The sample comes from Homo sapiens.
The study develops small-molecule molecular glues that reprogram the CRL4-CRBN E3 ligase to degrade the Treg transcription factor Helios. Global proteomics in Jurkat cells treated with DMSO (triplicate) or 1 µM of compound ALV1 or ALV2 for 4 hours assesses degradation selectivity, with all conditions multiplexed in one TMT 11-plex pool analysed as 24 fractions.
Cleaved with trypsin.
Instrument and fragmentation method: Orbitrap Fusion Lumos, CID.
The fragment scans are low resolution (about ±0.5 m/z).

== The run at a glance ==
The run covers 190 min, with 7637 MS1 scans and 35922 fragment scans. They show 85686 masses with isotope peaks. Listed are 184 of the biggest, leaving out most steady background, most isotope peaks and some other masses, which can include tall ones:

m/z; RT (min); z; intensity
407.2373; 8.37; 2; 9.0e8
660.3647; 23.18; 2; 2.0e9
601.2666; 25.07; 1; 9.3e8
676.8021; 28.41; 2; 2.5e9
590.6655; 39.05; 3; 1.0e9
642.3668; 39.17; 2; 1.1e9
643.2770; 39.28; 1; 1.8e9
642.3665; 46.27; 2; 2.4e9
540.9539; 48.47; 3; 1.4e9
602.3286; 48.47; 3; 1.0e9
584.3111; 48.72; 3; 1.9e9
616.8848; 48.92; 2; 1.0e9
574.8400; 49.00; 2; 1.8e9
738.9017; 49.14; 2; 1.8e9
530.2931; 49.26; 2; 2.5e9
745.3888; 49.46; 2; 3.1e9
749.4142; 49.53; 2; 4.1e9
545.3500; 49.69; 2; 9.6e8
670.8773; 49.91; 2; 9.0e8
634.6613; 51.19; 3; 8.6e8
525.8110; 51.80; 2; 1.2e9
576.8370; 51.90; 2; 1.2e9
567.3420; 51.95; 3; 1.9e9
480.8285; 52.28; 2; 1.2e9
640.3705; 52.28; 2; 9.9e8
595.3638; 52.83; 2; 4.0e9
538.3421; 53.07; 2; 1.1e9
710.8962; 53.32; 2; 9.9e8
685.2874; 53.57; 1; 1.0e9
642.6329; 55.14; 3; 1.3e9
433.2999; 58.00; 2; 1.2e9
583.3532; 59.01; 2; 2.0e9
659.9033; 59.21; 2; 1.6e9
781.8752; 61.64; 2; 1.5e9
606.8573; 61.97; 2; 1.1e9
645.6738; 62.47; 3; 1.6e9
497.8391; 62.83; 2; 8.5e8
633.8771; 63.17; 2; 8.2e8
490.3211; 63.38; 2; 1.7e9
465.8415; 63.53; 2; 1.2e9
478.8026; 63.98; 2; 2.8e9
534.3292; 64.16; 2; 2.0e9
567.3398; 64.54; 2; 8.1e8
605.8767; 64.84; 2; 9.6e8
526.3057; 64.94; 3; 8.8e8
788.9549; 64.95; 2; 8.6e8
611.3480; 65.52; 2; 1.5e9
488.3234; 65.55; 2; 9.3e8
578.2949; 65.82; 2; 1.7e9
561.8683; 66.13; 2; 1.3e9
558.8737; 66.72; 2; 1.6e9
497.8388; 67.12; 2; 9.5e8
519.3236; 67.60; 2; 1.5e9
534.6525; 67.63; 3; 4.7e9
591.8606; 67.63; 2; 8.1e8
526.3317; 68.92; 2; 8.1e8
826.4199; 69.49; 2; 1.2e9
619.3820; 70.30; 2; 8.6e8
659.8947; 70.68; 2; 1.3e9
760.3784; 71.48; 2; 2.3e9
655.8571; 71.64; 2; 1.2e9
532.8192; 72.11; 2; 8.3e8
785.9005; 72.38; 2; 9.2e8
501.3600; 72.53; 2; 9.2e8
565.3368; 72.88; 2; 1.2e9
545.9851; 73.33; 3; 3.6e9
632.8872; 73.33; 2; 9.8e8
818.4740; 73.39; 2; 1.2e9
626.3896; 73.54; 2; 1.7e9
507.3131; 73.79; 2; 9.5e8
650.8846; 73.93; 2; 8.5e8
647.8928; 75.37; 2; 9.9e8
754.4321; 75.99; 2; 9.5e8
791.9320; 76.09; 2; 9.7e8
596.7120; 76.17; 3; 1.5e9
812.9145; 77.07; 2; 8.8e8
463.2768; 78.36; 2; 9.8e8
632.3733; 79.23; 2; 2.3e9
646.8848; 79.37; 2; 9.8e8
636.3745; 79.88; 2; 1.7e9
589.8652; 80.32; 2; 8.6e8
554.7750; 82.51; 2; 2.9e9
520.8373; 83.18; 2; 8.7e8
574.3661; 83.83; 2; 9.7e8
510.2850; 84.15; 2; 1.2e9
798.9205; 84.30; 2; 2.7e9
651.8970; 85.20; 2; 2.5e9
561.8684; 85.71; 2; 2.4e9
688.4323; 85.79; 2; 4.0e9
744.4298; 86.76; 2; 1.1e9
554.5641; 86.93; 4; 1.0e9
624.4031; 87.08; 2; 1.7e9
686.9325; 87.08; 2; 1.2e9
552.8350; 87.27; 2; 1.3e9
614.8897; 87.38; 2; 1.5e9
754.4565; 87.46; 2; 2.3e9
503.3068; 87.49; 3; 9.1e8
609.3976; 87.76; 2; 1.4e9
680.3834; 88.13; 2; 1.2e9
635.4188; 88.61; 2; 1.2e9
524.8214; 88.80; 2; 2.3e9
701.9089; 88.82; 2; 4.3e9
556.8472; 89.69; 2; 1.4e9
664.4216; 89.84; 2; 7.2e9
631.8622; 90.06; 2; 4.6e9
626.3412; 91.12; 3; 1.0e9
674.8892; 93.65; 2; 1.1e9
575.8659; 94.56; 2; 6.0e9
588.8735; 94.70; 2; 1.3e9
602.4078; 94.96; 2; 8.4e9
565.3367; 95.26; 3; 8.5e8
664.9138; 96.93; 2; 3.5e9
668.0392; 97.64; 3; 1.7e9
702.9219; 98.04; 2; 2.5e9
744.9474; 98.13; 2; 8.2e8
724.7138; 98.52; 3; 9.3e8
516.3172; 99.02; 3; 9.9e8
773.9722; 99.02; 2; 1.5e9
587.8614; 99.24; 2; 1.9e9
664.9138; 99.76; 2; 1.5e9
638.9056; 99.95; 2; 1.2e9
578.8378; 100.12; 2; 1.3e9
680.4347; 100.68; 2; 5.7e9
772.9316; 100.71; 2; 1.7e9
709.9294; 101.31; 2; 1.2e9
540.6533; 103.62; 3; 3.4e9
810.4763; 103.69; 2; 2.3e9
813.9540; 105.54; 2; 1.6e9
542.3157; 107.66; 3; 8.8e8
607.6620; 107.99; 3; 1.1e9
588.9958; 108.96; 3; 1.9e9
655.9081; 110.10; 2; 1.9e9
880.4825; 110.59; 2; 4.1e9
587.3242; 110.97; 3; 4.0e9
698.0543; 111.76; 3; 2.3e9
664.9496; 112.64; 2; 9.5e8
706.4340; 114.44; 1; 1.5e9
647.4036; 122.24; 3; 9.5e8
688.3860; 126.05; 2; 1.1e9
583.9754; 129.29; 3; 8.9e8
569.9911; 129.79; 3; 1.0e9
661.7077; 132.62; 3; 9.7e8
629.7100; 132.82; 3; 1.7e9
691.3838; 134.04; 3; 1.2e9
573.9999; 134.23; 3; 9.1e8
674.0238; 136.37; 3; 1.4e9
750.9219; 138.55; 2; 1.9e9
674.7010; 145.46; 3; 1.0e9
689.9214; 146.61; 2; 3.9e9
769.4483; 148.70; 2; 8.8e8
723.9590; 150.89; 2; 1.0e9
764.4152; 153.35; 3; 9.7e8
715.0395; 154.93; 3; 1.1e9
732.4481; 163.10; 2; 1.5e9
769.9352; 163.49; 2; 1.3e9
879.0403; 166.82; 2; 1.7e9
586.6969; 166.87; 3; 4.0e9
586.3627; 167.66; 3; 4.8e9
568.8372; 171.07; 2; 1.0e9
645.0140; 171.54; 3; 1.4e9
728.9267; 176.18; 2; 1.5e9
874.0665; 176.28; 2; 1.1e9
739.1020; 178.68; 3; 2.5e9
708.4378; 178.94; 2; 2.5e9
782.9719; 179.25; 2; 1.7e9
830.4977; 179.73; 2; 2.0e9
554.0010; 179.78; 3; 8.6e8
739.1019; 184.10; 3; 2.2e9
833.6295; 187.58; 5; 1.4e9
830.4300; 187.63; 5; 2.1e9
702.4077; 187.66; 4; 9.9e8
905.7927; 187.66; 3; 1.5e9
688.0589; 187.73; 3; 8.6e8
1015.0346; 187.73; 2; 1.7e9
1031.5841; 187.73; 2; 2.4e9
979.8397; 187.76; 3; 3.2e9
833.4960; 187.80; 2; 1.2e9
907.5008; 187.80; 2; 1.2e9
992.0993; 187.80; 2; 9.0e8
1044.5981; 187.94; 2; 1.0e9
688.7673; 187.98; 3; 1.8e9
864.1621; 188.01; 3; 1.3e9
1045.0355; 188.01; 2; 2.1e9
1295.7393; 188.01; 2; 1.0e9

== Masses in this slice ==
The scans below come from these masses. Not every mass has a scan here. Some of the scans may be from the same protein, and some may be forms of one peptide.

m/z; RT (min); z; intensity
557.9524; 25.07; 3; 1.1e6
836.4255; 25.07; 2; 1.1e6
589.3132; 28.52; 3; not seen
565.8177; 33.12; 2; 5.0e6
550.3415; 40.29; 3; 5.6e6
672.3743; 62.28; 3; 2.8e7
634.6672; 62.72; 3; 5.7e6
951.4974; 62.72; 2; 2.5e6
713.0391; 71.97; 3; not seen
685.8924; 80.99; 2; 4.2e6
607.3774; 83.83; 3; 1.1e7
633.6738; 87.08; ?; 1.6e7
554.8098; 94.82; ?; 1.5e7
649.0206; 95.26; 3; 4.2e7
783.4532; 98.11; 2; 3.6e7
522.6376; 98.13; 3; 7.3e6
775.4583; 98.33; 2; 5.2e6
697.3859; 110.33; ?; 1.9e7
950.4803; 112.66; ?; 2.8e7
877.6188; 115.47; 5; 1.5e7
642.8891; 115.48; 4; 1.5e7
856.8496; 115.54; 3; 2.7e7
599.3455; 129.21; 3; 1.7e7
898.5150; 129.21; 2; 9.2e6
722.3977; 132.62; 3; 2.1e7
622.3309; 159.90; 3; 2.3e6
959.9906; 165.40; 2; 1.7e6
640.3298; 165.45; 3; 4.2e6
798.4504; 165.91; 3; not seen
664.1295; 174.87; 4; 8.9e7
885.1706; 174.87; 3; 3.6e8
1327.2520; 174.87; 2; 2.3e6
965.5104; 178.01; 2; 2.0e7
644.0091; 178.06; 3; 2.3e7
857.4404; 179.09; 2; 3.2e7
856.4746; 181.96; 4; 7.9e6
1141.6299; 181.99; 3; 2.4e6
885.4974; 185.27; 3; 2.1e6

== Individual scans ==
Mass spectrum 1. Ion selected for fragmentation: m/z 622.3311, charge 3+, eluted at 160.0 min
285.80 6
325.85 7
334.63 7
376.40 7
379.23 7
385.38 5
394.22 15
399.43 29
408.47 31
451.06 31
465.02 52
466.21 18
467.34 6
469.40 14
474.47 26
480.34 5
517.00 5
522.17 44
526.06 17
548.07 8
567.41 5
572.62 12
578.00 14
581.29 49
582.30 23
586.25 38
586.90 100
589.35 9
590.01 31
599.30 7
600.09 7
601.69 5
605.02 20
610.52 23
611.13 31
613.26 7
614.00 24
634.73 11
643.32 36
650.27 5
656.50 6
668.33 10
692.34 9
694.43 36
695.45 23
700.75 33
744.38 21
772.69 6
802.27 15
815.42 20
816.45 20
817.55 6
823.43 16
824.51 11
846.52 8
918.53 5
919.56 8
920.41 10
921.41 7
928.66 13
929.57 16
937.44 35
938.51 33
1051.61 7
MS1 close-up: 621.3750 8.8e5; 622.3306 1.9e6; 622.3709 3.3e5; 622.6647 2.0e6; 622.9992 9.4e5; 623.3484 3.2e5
Top hit: (tmt)-HISTFINELDSGFR
Chance of being right: 99%
From: Translin (TSN, Q15631)
Marked peaks: 334.63: b4++, 379.23: y3, 408.47: b5++, 465.02: b6++, 466.21: y4, 467.34: y4 13C, 469.40: y8++, 480.34: b2, 522.17: b7++, 526.06: y9++, 567.41: b3, 581.29: y5, 582.30: y5 13C, 586.25: b8++, 599.30: y10++, 643.32: b9++, 668.33: b4, 694.43: y6, 700.75: b10++, 744.38: b11++, 772.69: b12++, 815.42: b5, 823.43: y7, 824.51: y7 13C, 920.41: y8-NH3, 921.41: y8-NH3 13C, 928.66: b6, 937.44: y8

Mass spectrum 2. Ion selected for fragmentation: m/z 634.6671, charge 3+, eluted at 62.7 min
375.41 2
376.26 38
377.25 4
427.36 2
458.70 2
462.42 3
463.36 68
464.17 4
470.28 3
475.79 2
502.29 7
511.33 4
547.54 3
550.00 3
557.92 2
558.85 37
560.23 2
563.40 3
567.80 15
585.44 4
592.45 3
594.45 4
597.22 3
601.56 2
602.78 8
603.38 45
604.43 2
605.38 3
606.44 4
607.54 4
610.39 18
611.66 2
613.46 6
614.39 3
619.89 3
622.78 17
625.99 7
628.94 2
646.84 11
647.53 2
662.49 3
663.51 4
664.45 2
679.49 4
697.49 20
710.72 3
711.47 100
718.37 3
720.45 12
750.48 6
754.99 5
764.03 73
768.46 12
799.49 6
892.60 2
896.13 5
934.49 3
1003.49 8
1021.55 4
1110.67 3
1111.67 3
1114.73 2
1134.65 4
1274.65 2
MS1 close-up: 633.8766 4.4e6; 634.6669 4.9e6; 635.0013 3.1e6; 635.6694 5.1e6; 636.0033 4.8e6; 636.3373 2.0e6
Top hit: (tmt)-TNDASSESIASFSK(tmt)
Chance of being right: 99%
From: STE20-related kinase adapter protein alpha (STRADA, Q7RTN6)
Marked peaks: 376.26: y1, 377.25: y1 13C, 427.36: b2-H2O, 463.36: y2, 464.17: y2 13C, 511.33: b8++, 558.85: b9-H2O++, 560.23: b3, 567.80: b9++, 603.38: b10++, 610.39: y3, 646.84: b11++, 679.49: y4-H2O, 697.49: y4, 711.47: b12-H2O++, 718.37: b5, 720.45: b12++ or y12-H2O++, 750.48: y5-H2O, 764.03: b13++, 768.46: y5, 934.49: b7, 1003.49: b8-H2O, 1021.55: b8, 1134.65: b9, 1274.65: b11-H2O

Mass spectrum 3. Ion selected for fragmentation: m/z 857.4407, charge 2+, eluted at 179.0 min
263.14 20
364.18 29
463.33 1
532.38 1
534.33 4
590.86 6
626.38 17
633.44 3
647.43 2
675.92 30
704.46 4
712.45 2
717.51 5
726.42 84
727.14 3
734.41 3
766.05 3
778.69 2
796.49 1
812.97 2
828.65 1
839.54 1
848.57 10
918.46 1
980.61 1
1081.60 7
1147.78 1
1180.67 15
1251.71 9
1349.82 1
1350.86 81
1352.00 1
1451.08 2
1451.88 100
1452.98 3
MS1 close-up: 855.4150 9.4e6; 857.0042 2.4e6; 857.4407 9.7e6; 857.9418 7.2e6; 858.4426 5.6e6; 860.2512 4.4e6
Top hit: (tmt)-SGLC(cam)SPSYVAVTPF
Chance of being right: 99%
From: Myc proto-oncogene protein (MYC, P01106)
Marked peaks: 263.14: y2, 364.18: y3, 463.33: y4, 534.33: y5, 633.44: y6, 647.43: b4, 717.51: b5-NH3, 734.41: b5, 848.57: parent-H2O++, 918.46: b7, 1081.60: b8, 1180.67: b9, 1251.71: b10, 1350.86: b11, 1352.00: b11 13C, 1451.88: b12, 1452.98: b12 13C

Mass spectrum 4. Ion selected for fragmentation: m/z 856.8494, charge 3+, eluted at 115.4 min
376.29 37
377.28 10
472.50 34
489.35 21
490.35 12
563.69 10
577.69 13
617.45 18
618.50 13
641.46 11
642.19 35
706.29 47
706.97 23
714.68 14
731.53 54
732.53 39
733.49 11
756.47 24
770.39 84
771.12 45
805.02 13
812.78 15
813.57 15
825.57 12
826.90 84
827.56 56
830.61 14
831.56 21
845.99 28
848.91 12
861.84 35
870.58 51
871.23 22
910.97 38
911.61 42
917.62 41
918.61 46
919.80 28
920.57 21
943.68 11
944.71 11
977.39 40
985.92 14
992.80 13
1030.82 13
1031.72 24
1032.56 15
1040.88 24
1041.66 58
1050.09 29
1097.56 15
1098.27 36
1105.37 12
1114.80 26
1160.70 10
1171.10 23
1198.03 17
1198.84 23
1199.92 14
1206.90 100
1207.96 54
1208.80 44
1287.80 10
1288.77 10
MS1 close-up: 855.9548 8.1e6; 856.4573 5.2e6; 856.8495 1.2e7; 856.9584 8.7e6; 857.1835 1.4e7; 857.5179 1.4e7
Top hit: (tmt)-IENK(tmt)PLQEQLSVNQIK(tmt)
Chance of being right: 99%
From: Zinc finger E-box-binding homeobox 1 (ZEB1, P37275)
Marked peaks: 376.29: y1, 377.28: y1 13C, 472.50: b2 or b4++, 489.35: y2, 577.69: b6++, 617.45: y3, 641.46: b7++, 706.29: b8++, 731.53: y4, 770.39: b9++, 826.90: b10++, 830.61: y5, 917.62: y6, 943.68: b4, 1030.82: y7, 1031.72: b14-H2O++, 1040.88: b14++ or b5, 1097.56: b15++, 1287.80: y9, 1288.77: y9 13C

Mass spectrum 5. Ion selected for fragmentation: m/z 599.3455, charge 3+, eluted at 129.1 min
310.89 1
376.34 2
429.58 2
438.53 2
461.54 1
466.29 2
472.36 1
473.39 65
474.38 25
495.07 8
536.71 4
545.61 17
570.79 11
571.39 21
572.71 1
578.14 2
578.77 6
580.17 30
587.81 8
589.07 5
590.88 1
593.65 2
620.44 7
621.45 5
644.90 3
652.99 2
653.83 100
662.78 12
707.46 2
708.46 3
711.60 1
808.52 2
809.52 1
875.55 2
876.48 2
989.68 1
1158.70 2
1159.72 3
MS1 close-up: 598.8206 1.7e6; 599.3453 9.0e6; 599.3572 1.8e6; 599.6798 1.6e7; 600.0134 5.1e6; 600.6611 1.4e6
Top hit: (tmt)-TTNESLLTSFPK(tmt)
Chance of being right: 99%
From: RB1-inducible coiled-coil protein 1 (RB1CC1, Q8TDY2)
Marked peaks: 473.39: y2, 474.38: y2 13C, 495.07: b7++, 545.61: b8++, 580.17: b9-H2O++, 589.07: b9++, 620.44: y3, 653.83: b10-H2O++, 662.78: b10++, 707.46: y4, 875.55: b6, 1159.72: b9-NH3

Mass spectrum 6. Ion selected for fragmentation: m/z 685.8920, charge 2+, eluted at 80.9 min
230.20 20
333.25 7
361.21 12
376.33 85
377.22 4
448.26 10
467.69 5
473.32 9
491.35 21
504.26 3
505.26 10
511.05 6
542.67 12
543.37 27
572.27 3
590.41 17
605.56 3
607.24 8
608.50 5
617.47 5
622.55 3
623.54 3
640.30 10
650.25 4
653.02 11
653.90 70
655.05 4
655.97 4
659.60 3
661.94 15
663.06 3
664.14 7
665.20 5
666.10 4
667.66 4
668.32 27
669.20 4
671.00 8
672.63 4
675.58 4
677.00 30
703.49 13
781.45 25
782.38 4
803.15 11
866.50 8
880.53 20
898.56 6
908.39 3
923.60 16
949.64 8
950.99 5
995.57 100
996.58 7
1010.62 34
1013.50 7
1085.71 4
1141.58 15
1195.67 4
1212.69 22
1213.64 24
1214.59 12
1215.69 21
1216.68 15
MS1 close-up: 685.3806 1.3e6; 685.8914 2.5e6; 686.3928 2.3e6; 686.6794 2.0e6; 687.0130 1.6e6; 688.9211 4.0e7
Top hit: (tmt)-MSGYLVDK(tmt)
Chance of being right: 99%
From: Leukocyte receptor cluster member 8 (LENG8, Q96PV6)
Marked peaks: 333.25: a1, 361.21: b1, 376.33: y1, 377.22: y1 13C, 448.26: b2, 473.32: y2-H2O, 491.35: y2, 505.26: b3, 590.41: y3, 668.32: b4, 669.20: b4 13C, 677.00: parent-H2O++, 703.49: y4, 781.45: b5, 782.38: b5 13C, 866.50: y5, 880.53: b6, 923.60: y6, 995.57: b7, 996.58: b7 13C, 1010.62: y7

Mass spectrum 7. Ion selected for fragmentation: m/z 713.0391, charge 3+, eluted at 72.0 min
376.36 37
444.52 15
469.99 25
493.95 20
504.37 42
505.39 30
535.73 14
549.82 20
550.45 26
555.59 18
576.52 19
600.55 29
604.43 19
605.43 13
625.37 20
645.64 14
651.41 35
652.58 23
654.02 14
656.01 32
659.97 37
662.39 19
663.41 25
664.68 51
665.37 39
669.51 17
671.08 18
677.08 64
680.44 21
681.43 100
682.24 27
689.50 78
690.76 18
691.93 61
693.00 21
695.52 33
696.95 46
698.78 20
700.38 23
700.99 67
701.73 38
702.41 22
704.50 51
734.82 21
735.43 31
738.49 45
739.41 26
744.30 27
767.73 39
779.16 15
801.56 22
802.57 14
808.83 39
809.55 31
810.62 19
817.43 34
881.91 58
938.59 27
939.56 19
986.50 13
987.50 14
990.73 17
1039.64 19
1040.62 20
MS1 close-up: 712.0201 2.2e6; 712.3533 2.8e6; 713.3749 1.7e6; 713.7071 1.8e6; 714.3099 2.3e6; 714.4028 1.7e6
Top hit: (tmt)-DLLTEHC(cam)TEASFQK(tmt)
Chance of being right: 99%
From: Zinc finger protein 267 (ZNF267, Q14586)
Marked peaks: 376.36: y1, 469.99: b6++ or y6++, 504.37: y2, 549.82: b7++, 600.55: y8++ or b8++, 651.41: y3, 664.68: b9++, 700.38: b10++, 738.49: y4, 739.41: y4 13C, 801.56: b5, 802.57: b5 13C, 809.55: y5, 810.62: y5 13C, 817.43: b12++, 881.91: b13++, 938.59: y6 or b6, 1039.64: y7

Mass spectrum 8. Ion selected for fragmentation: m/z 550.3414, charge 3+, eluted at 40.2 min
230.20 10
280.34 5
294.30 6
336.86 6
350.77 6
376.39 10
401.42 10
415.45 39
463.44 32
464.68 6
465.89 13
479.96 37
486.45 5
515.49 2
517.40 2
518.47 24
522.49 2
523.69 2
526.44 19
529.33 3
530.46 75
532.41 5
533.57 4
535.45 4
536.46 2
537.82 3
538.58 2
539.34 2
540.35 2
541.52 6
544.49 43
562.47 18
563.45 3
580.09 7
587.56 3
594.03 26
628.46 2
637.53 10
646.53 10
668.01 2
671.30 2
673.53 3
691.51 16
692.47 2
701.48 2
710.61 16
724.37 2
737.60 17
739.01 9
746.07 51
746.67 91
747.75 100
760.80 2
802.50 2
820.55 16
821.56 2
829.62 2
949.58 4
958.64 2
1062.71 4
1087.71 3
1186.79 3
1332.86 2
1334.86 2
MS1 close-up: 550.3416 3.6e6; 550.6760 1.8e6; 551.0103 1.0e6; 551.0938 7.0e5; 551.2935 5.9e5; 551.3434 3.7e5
Top hit: (tmt)-K(tmt)LEEEVSK(tmt)
Chance of being right: 99%
From: RB1-inducible coiled-coil protein 1 (RB1CC1, Q8TDY2) (or a close relative)
Marked peaks: 294.30: b1++, 350.77: b2++, 376.39: y1, 415.45: b3++, 463.44: y2, 479.96: b4++, 535.45: b5-H2O++, 562.47: y3, 563.45: y3 13C, 587.56: b1, 594.03: b6++, 637.53: b7++, 673.53: y4-H2O, 691.51: y4, 692.47: y4 13C, 802.50: y5-H2O, 820.55: y5, 821.56: y5 13C, 829.62: b3, 949.58: y6, 958.64: b4, 1062.71: y7, 1087.71: b5, 1186.79: b6

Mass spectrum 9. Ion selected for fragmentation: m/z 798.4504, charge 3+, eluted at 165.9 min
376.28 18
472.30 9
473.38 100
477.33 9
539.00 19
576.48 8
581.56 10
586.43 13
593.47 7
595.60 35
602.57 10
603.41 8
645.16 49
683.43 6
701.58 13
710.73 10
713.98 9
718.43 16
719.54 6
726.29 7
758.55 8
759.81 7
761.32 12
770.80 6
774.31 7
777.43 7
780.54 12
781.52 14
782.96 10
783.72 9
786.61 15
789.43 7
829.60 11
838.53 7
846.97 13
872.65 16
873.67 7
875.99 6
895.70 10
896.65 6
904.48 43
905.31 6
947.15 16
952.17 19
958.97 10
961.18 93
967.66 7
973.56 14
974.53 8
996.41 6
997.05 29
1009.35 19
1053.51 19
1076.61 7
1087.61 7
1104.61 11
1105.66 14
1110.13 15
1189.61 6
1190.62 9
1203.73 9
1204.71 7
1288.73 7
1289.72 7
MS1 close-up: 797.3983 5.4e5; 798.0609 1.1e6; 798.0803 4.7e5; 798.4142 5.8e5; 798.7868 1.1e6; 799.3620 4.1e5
Top hit: EILTLLQGVHQGAGFQDIPK(tmt)
Chance of being right: 99%
From: Translin (TSN, Q15631)
Marked peaks: 376.28: y1, 473.38: y2, 581.56: y9++, 586.43: y3, 645.16: y10++ or b12++, 701.58: y4, 713.98: y11++, 782.96: b15++ or y13-H2O++, 829.60: y5, 846.97: b16++ or y14-H2O++, 895.70: b17-H2O++, 904.48: b17++, 952.17: b18-H2O++, 961.18: b18++, 967.66: b9, 1104.61: y8 or b10

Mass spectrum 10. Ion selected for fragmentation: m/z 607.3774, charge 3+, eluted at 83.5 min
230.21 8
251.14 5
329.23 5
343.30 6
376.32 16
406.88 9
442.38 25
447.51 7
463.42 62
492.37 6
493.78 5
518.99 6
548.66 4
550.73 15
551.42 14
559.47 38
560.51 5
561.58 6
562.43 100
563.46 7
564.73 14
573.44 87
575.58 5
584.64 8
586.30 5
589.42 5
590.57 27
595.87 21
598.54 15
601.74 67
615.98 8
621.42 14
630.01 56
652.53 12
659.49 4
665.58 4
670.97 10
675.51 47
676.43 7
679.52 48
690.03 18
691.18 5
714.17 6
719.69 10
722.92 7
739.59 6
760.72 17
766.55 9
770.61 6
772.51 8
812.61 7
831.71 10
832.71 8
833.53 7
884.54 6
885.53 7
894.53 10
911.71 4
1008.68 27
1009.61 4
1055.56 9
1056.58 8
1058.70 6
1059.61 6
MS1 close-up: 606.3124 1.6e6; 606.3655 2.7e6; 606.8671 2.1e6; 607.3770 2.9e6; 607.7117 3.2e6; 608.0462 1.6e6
Top hit: (tmt)-LVPLNQNHLVSK(tmt)
Chance of being right: 99%
From: HEAT repeat-containing protein 6 (HEATR6, Q6AI08)
Marked peaks: 343.30: b1, 376.32: y1, 406.88: y5++, 442.38: b2, 463.42: y2, 562.43: y3, 563.46: y3 13C, 573.44: b8++, 601.74: parent-H2O+++, 630.01: b9++, 652.53: b4, 675.51: y4, 676.43: y4 13C, 679.52: b10++, 690.03: y10++, 722.92: b11++, 739.59: y11++, 766.55: b5, 812.61: y5, 894.53: b6, 1008.68: b7, 1009.61: b7 13C

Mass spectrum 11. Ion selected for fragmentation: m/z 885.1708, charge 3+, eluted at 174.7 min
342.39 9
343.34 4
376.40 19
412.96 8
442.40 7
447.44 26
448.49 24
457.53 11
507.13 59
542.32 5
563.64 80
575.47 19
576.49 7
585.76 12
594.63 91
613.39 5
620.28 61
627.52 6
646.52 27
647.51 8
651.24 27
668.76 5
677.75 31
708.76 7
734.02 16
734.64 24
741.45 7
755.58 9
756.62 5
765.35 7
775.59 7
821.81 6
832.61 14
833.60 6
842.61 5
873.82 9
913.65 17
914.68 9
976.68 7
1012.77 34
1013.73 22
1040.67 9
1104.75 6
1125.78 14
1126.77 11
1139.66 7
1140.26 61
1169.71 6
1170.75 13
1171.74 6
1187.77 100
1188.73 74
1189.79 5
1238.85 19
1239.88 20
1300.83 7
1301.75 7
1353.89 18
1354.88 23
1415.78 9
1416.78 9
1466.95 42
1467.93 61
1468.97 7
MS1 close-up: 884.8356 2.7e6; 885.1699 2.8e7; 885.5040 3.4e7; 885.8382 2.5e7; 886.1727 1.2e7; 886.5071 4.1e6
Top hit: (tmt)-LVGQGASAVLLDLPNSGGEAQAK(tmt)
Chance of being right: 99%
From: 3-hydroxyacyl-CoA dehydrogenase type-2 (HSD17B10, Q99714)
Marked peaks: 376.40: y1, 442.40: b2, 447.44: y2, 457.53: b8++, 507.13: b9++, 563.64: b10++, 575.47: y3, 576.49: y3 13C, 594.63: y10++, 620.28: b11++, 627.52: b4, 646.52: y4, 647.51: y4 13C, 651.24: y11++, 677.75: b12++, 708.76: y12++, 734.02: b13++, 755.58: b6, 756.62: b6 13C, 775.59: y5, 821.81: y14++, 832.61: y6, 833.60: y6 13C, 842.61: b7, 913.65: b8, 914.68: b8 13C, 976.68: y8, 1012.77: b9, 1013.73: b9 13C, 1125.78: b10, 1126.77: b10 13C, 1139.66: b22++, 1169.71: y10-H2O, 1170.75: y10-NH3, 1171.74: y10-NH3 13C, 1187.77: y10, 1188.73: y10 13C, 1238.85: b11, 1300.83: y11, 1301.75: y11 13C, 1353.89: b12, 1415.78: y12, 1416.78: y12 13C, 1466.95: b13

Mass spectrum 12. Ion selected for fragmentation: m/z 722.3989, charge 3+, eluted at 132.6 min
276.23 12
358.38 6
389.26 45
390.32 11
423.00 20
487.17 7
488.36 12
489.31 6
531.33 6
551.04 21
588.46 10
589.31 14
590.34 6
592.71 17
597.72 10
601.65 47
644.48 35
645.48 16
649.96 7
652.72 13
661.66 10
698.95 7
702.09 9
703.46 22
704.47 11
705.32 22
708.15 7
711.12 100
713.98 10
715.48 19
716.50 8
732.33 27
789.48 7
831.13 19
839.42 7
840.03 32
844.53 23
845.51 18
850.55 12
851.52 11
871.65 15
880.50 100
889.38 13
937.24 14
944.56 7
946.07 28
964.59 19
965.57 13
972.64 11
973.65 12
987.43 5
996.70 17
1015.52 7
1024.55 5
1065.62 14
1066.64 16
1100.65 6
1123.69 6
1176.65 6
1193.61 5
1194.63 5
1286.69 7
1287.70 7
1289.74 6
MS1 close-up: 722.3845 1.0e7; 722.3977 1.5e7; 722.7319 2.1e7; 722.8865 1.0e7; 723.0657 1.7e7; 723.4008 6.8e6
Top hit: (tmt)-TSLIAEQQTNFNTVLTR
Chance of being right: 99%
From: RB1-inducible coiled-coil protein 1 (RB1CC1, Q8TDY2)
Marked peaks: 276.23: y2, 389.26: y3, 488.36: y4, 531.33: b3, 551.04: b8++, 588.46: y10-H2O++, 589.31: y5, 590.34: y5 13C, 597.72: y10++, 601.65: b9++, 644.48: b4, 645.48: b4 13C, 661.66: y11++, 703.46: y6, 704.47: y6 13C, 715.48: b5, 716.50: b5 13C, 732.33: b11++, 839.42: b13++, 844.53: b6, 850.55: y7, 889.38: b14++, 944.56: a7, 964.59: y8, 965.57: y8 13C, 972.64: b7, 1065.62: y9, 1100.65: b8, 1176.65: y10-NH3, 1193.61: y10

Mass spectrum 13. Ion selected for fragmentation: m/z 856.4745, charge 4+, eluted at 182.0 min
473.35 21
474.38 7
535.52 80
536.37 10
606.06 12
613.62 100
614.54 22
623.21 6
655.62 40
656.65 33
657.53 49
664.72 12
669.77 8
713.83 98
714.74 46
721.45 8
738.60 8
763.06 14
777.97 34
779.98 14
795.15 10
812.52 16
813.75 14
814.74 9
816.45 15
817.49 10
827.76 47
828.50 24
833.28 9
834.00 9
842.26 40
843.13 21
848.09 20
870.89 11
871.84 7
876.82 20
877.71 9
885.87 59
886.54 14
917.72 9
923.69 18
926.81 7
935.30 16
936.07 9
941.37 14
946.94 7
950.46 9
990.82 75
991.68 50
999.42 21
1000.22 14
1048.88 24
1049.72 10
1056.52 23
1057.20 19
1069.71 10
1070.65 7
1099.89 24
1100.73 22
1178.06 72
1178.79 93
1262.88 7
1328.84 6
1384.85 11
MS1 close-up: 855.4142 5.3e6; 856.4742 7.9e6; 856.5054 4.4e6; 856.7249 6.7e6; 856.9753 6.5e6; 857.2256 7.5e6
Top hit: (tmt)-ILC(cam)EAPVESVVQVSGTVISRPAGQENPK(tmt)
Chance of being right: 99%
From: Aspartate--tRNA ligase, mitochondrial (DARS2, Q6PI48)
Marked peaks: 473.35: y2, 474.38: y2 13C, 535.52: y8++, 613.62: y9++, 763.06: y12++, 816.45: b5, 817.49: b5 13C, 842.26: y14++, 870.89: b14++, 885.87: y15++, 935.30: y16++, 950.46: b16++, 999.42: y17++ or b17++, 1048.88: y18++, 1056.52: b18++, 1069.71: y8, 1070.65: y8 13C, 1099.89: b19++, 1178.06: b20++

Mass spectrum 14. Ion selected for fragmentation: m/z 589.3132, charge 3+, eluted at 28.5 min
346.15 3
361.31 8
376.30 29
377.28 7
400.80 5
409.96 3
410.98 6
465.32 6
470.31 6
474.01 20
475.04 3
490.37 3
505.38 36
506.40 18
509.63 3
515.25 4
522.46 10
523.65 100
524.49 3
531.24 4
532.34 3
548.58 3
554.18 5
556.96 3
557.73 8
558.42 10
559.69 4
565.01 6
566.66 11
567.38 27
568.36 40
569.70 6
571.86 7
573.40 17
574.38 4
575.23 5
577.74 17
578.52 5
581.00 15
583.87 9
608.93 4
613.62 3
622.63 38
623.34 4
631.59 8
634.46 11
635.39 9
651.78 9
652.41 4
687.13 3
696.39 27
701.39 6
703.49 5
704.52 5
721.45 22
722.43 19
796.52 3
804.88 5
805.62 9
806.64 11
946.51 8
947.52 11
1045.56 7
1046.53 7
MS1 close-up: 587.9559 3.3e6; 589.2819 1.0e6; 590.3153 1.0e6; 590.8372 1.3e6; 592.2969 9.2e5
Top hit: (tmt)-VGESSEQVSEEK(tmt)
Chance of being right: 99%
From: Zinc finger E-box-binding homeobox 1 (ZEB1, P37275)
Marked peaks: 376.30: y1, 377.28: y1 13C, 474.01: b7++, 505.38: y2, 515.25: b3, 523.65: b8++, 557.73: b9-H2O++, 566.66: b9++, 622.63: b10-H2O++, 634.46: y3, 703.49: y4-H2O, 721.45: y4, 946.51: b7, 1045.56: b8

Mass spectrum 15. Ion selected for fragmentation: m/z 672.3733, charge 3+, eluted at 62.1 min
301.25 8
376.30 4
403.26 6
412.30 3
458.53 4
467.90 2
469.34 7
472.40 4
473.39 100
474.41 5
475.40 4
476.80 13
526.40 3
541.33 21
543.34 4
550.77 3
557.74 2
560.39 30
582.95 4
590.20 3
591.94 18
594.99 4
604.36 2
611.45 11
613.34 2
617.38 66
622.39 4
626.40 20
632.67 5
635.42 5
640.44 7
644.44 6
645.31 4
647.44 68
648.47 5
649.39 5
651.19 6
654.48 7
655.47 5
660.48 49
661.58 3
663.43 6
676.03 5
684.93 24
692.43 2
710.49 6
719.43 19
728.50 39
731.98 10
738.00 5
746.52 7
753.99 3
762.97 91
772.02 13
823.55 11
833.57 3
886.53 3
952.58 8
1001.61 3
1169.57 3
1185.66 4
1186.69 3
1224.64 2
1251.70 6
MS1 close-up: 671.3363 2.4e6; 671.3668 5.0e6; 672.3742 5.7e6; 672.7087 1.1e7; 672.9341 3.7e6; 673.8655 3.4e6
Top hit: (tmt)-APAGPSLEETSVSSPK(tmt)
Chance of being right: 99%
From: HEAT repeat-containing protein 6 (HEATR6, Q6AI08)
Marked peaks: 301.25: b1, 376.30: y1, 469.34: b3, 473.39: y2, 474.41: y2 13C, 476.80: b8++, 526.40: b4, 541.33: b9++, 543.34: y3-NH3, 560.39: y3, 591.94: b10++, 626.40: b11-H2O++, 635.42: b11++, 647.44: y4, 648.47: y4 13C, 684.93: b12++, 692.43: b6-H2O, 710.49: b6, 719.43: b13-H2O++, 728.50: b13++, 746.52: y5, 762.97: b14-H2O++, 772.02: b14++, 823.55: b7, 833.57: y6, 952.58: b8, 1251.70: b11-H2O

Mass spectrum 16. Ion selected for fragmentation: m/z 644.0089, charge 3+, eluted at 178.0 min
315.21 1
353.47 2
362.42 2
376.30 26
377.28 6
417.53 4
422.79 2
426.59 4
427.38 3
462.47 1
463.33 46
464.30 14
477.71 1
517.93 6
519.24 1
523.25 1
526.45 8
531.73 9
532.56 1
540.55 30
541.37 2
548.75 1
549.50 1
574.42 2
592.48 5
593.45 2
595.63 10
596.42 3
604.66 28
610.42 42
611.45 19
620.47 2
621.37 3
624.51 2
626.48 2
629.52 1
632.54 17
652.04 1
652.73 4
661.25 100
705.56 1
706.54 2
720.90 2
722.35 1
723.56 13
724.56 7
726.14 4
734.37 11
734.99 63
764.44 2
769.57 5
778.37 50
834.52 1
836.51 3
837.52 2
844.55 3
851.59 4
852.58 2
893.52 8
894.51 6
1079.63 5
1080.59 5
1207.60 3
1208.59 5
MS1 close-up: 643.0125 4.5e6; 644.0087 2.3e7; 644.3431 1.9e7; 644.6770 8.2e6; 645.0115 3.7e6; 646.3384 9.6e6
Top hit: (tmt)-EFDTNGWQLFSK(tmt)
Chance of being right: 99%
From: Sentrin-specific protease 1 (SENP1, Q9P0U3)
Marked peaks: 376.30: y1, 377.28: y1 13C, 463.33: y2, 464.30: y2 13C, 531.73: b7-H2O++ or b7-NH3++, 540.55: b7++, 592.48: y3-H2O, 593.45: y3-H2O 13C, 604.66: b8++ or y8++, 610.42: y3, 611.45: y3 13C, 621.37: b3, 661.25: b9++, 723.56: y4, 724.56: y4 13C, 734.37: b10++, 778.37: b11++, 836.51: b5, 851.59: y5, 852.58: y5 13C, 893.52: b6, 894.51: b6 13C, 1079.63: b7, 1207.60: b8, 1208.59: y8

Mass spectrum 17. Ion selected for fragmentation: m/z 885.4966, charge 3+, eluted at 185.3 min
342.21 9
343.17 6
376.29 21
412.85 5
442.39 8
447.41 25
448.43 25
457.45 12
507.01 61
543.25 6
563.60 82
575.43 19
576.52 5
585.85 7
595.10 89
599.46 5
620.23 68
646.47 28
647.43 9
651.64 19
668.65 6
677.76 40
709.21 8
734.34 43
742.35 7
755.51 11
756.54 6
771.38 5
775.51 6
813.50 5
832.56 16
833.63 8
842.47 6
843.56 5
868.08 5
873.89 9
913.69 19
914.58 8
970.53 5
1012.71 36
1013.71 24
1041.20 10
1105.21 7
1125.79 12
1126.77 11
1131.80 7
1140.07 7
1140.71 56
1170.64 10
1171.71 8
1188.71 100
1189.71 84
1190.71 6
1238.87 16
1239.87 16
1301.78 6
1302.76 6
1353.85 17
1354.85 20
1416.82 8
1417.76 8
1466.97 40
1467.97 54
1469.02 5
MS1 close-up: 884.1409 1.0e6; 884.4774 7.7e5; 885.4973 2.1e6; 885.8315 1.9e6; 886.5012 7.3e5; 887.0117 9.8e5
Relative to scan 11, the neutral mass is about 0.98 Da heavier. The peaks in common include scan 11's y2, y3, y4, y5, y6, y10++, y11++ and y12++.
Top hit: (tmt)-LVGQGASAVLLDLPN(deam)SGGEAQAK(tmt)
Chance of being right: 90%
From: 3-hydroxyacyl-CoA dehydrogenase type-2 (HSD17B10, Q99714)
Marked peaks: 376.29: y1, 442.39: b2, 447.41: y2, 457.45: b8++, 507.01: b9++, 563.60: b10++, 575.43: y3, 576.52: y3 13C, 595.10: y10++, 599.46: a4, 620.23: b11++, 646.47: y4, 647.43: y4 13C, 651.64: y11++, 668.65: b12-H2O++, 677.76: b12++, 709.21: y12++, 734.34: b13++, 755.51: b6, 775.51: y5, 832.56: y6, 833.63: y6 13C, 842.47: b7, 913.69: b8, 914.58: b8 13C, 1012.71: b9, 1013.71: b9 13C, 1125.79: b10, 1140.07: b22++, 1170.64: y10-H2O, 1188.71: y10, 1189.71: y10 13C, 1238.87: b11, 1301.78: y11, 1302.76: y11 13C, 1353.85: b12, 1416.82: y12, 1417.76: y12 13C, 1466.97: b13

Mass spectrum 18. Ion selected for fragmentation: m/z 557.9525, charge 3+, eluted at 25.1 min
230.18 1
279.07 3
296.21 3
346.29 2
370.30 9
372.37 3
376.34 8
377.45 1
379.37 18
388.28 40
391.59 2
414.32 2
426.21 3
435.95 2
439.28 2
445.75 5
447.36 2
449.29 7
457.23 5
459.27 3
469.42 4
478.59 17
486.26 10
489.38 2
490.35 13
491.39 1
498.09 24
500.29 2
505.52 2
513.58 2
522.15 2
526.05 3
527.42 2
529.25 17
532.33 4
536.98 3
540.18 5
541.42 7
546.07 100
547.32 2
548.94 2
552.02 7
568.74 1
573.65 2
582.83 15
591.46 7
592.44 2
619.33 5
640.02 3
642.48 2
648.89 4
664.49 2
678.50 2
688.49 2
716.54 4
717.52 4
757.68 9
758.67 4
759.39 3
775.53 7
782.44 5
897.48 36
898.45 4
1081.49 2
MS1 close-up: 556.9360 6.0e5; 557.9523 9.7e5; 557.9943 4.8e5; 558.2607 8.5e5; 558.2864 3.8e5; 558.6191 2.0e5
Top hit: (tmt)-TQC(cam)YDPSTNK(tmt)
Chance of being right: 99%
From: Kelch-like protein 6 (KLHL6, Q8WZ60)
Marked peaks: 296.21: y3++, 376.34: y1, 377.45: y1 13C, 379.37: y5-H2O++, 388.28: y5++, 445.75: y6++, 449.29: b5++, 459.27: b2, 490.35: y2, 491.39: y2 13C, 498.09: b6++, 532.33: b7-H2O++, 541.42: b7++, 582.83: b8-H2O++, 619.33: b3, 640.02: b9-H2O++, 648.89: b9++, 678.50: y4, 775.53: y5, 782.44: b4, 897.48: b5, 898.45: b5 13C

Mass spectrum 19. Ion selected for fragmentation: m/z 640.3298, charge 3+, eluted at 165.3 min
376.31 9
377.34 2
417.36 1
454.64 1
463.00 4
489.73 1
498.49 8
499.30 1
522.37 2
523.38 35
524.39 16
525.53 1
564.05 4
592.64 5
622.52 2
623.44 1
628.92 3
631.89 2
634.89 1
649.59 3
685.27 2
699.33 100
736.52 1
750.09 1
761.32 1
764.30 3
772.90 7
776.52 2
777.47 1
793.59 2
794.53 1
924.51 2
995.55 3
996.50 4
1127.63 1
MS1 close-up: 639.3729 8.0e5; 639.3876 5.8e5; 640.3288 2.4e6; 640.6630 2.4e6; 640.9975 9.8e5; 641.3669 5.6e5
Top hit: (tmt)-WNAC(cam)YAMGNVFK(tmt)
Chance of being right: 99%
From: HEAT repeat-containing protein 6 (HEATR6, Q6AI08)
Marked peaks: 376.31: y1, 377.34: y1 13C, 498.49: y7++ or b6++, 523.38: y2, 524.39: y2 13C, 564.05: b7++, 622.52: y3, 649.59: b9++, 776.52: y5-NH3, 777.47: y5-NH3 13C

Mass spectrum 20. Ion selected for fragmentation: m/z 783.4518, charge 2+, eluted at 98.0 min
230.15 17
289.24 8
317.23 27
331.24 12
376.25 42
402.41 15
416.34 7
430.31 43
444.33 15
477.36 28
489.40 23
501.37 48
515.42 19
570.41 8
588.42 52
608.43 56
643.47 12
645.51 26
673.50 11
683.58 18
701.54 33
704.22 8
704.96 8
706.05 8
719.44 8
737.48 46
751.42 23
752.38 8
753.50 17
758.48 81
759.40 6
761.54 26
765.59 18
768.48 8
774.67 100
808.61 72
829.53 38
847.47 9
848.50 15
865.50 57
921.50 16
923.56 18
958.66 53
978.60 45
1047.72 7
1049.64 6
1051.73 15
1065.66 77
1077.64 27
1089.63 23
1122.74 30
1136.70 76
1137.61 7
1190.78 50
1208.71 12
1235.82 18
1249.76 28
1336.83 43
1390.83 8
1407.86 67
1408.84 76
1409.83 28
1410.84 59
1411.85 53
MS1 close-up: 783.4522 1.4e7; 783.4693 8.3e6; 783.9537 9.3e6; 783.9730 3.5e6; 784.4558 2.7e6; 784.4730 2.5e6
Top hit: (tmt)-SIASLQEMTK(tmt)
Chance of being right: 99%
From: Protein NPAT (NPAT, Q14207)
Marked peaks: 289.24: a1, 317.23: b1, 376.25: y1, 402.41: a2, 430.31: b2, 477.36: y2, 501.37: b3, 570.41: b4-H2O, 588.42: b4, 608.43: y3, 673.50: a5, 683.58: b5-H2O, 701.54: b5, 719.44: y4-H2O, 737.48: y4, 774.67: parent-H2O++, 829.53: b6, 847.47: y5-H2O, 848.50: y5-NH3, 865.50: y5, 958.66: b7, 978.60: y6, 1047.72: y7-H2O, 1065.66: y7, 1089.63: b8, 1136.70: y8, 1137.61: y8 13C, 1190.78: b9, 1249.76: y9

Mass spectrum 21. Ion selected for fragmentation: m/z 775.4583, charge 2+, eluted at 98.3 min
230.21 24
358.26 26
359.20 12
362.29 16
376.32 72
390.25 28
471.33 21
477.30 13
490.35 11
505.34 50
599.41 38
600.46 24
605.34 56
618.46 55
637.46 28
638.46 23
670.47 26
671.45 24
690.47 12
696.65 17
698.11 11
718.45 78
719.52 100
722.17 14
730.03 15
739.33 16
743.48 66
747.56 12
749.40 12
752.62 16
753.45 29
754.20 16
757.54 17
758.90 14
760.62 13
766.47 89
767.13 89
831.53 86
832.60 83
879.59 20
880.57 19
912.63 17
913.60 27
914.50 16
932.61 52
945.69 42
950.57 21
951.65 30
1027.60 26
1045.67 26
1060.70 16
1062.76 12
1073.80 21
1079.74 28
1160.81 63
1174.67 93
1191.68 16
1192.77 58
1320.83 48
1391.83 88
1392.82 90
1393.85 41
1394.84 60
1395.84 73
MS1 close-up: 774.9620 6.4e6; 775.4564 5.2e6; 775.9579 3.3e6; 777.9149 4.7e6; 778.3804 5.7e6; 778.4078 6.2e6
Top hit: (tmt)-C(cam)SQLLTLEK(tmt)
Chance of being right: 99%
From: Coiled-coil domain-containing protein 18 (CCDC18, Q5T9S5)
Marked peaks: 358.26: y1-H2O, 362.29: a1, 376.32: y1, 390.25: b1, 477.30: b2, 505.34: y2, 605.34: b3, 618.46: y3, 690.47: a4, 718.45: b4, 719.52: y4, 766.47: parent-H2O++, 831.53: b5, 832.60: y5, 932.61: b6, 945.69: y6, 1027.60: b7-H2O, 1045.67: b7, 1073.80: y7, 1160.81: y8, 1174.67: b8

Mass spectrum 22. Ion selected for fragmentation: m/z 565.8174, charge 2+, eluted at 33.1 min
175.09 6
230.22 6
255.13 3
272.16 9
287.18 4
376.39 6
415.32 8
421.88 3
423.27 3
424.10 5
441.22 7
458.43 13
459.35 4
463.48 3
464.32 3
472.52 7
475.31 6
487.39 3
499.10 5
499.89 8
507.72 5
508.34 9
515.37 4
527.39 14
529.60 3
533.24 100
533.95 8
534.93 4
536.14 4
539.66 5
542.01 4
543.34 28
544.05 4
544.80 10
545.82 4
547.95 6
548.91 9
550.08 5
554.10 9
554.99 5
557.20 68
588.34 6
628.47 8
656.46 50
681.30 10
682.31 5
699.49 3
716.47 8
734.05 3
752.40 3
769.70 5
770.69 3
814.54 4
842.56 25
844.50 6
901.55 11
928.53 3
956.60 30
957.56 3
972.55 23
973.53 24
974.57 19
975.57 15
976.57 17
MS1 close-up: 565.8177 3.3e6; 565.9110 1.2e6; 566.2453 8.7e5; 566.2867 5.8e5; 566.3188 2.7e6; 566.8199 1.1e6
Top hit: (tmt)-GQQLWNR
Chance of being right: 99%
From: Leukocyte receptor cluster member 8 (LENG8, Q96PV6)
Marked peaks: 175.09: y1, 272.16: y2-NH3, 287.18: b1, 415.32: b2, 475.31: y3, 515.37: a3, 543.34: b3, 557.20: parent-H2O++, 588.34: y4, 628.47: a4, 656.46: b4, 699.49: y5-NH3, 716.47: y5, 814.54: a5, 842.56: b5, 844.50: y6, 956.60: b6, 957.56: b6 13C

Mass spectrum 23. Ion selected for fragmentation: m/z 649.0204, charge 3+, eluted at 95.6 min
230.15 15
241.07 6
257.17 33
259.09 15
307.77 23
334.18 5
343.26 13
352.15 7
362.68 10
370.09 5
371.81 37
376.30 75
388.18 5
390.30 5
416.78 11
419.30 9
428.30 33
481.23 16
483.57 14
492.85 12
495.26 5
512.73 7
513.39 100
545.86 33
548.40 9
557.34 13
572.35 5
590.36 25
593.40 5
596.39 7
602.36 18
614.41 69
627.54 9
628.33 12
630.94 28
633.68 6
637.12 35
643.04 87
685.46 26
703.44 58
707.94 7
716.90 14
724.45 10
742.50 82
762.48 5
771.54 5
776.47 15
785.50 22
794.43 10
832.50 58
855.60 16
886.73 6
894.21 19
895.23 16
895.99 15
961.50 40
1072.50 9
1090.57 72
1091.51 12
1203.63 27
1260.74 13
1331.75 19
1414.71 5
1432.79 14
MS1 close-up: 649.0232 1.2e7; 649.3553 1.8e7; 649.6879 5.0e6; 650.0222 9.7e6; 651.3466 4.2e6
Top hit: (tmt)-C(cam)SLLEEELGATHK(tmt)
Chance of being right: 99%
From: Liprin-alpha-1 (PPFIA1, Q13136)
Marked peaks: 257.17: y2++, 307.77: y3++, 343.26: y4++, 371.81: y5++, 376.30: y1, 390.30: b1, 416.78: b5++, 419.30: y6-H2O++, 428.30: y6++, 481.23: b6++, 492.85: y7++, 513.39: y2, 545.86: b7++, 548.40: y8-H2O++, 557.34: y8++, 572.35: b3-H2O, 590.36: b3, 593.40: b8-H2O++, 596.39: y3-H2O, 602.36: b8++, 614.41: y3, 630.94: b9++, 643.04: parent-H2O+++, 685.46: y4, 703.44: b4, 707.94: b11-H2O++, 716.90: b11++, 724.45: y5-H2O, 742.50: y5, 776.47: b12-H2O++, 785.50: b12++, 832.50: b5, 855.60: y6, 961.50: b6, 1090.57: b7, 1091.51: b7 13C, 1203.63: b8, 1260.74: b9, 1331.75: b10, 1414.71: b11-H2O, 1432.79: b11

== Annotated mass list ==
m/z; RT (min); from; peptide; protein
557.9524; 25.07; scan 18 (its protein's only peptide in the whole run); (tmt)-TQC(cam)YDPSTNK(tmt); KLHL6 (rests on one peptide)
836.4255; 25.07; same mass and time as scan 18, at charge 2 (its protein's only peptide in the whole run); (tmt)-TQC(cam)YDPSTNK(tmt); KLHL6 (rests on one peptide)
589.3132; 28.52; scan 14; (tmt)-VGESSEQVSEEK(tmt); ZEB1
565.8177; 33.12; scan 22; (tmt)-GQQLWNR; LENG8
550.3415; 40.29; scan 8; (tmt)-K(tmt)LEEEVSK(tmt); RB1CC1 (or a close relative)
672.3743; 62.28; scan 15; (tmt)-APAGPSLEETSVSSPK(tmt); HEATR6
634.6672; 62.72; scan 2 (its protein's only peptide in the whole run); (tmt)-TNDASSESIASFSK(tmt); STRADA (rests on one peptide)
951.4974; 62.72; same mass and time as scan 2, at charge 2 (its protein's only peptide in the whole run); (tmt)-TNDASSESIASFSK(tmt); STRADA (rests on one peptide)
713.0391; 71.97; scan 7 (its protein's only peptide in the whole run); (tmt)-DLLTEHC(cam)TEASFQK(tmt); ZNF267 (rests on one peptide)
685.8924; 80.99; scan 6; (tmt)-MSGYLVDK(tmt); LENG8
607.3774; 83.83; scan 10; (tmt)-LVPLNQNHLVSK(tmt); HEATR6
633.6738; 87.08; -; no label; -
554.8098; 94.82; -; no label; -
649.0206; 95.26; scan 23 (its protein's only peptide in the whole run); (tmt)-C(cam)SLLEEELGATHK(tmt); PPFIA1 (rests on one peptide)
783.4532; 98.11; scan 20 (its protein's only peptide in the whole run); (tmt)-SIASLQEMTK(tmt); NPAT (rests on one peptide)
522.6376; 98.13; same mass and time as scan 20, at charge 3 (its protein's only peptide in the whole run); (tmt)-SIASLQEMTK(tmt); NPAT (rests on one peptide)
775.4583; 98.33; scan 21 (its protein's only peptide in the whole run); (tmt)-C(cam)SQLLTLEK(tmt); CCDC18 (rests on one peptide)
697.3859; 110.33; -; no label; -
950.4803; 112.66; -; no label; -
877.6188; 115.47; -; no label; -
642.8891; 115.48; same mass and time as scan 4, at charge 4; (tmt)-IENK(tmt)PLQEQLSVNQIK(tmt); ZEB1
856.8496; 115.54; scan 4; (tmt)-IENK(tmt)PLQEQLSVNQIK(tmt); ZEB1
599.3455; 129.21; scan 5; (tmt)-TTNESLLTSFPK(tmt); RB1CC1
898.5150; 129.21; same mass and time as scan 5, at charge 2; (tmt)-TTNESLLTSFPK(tmt); RB1CC1
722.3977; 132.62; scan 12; (tmt)-TSLIAEQQTNFNTVLTR; RB1CC1
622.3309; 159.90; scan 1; (tmt)-HISTFINELDSGFR; TSN
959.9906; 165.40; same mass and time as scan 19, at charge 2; (tmt)-WNAC(cam)YAMGNVFK(tmt); HEATR6
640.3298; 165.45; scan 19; (tmt)-WNAC(cam)YAMGNVFK(tmt); HEATR6
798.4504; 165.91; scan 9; EILTLLQGVHQGAGFQDIPK(tmt); TSN
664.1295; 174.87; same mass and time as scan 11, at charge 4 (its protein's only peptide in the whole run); (tmt)-LVGQGASAVLLDLPNSGGEAQAK(tmt); HSD17B10 (rests on one peptide)
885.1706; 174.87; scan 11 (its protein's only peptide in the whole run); (tmt)-LVGQGASAVLLDLPNSGGEAQAK(tmt); HSD17B10 (rests on one peptide)
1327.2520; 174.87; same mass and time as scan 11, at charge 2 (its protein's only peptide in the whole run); (tmt)-LVGQGASAVLLDLPNSGGEAQAK(tmt); HSD17B10 (rests on one peptide)
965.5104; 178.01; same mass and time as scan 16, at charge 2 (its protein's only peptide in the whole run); (tmt)-EFDTNGWQLFSK(tmt); SENP1 (rests on one peptide)
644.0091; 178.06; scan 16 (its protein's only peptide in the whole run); (tmt)-EFDTNGWQLFSK(tmt); SENP1 (rests on one peptide)
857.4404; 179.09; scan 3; (tmt)-SGLC(cam)SPSYVAVTPF; MYC
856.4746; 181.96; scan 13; (tmt)-ILC(cam)EAPVESVVQVSGTVISRPAGQENPK(tmt); DARS2
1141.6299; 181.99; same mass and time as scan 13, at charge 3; (tmt)-ILC(cam)EAPVESVVQVSGTVISRPAGQENPK(tmt); DARS2
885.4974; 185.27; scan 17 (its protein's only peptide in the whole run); (tmt)-LVGQGASAVLLDLPN(deam)SGGEAQAK(tmt); HSD17B10 (rests on one peptide)

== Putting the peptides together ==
- Scans 1 and 9: 2 peptides of Translin (TSN, Q15631). These scans cover residues 37-56 and 169-182 of its 228 residues.
- Scans 4 and 14: 2 peptides of Zinc finger E-box-binding homeobox 1 (ZEB1, P37275). These scans cover residues 332-347 and 1109-1120 of its 1124 residues.
- Scans 5, 8 and 12: 3 peptides of RB1-inducible coiled-coil protein 1 (RB1CC1, Q8TDY2). These scans cover residues 249-260, 1322-1338 and 1384-1391 of its 1594 residues. 1 of the peptides could also come from a close relative.
- Scans 6 and 22: 2 peptides of Leukocyte receptor cluster member 8 (LENG8, Q96PV6). These scans cover residues 218-224 and 724-731 of its 800 residues.
- Scans 10, 15 and 19: 3 peptides of HEAT repeat-containing protein 6 (HEATR6, Q6AI08). These scans cover residues 85-96, 630-645 and 974-985 of its 1181 residues.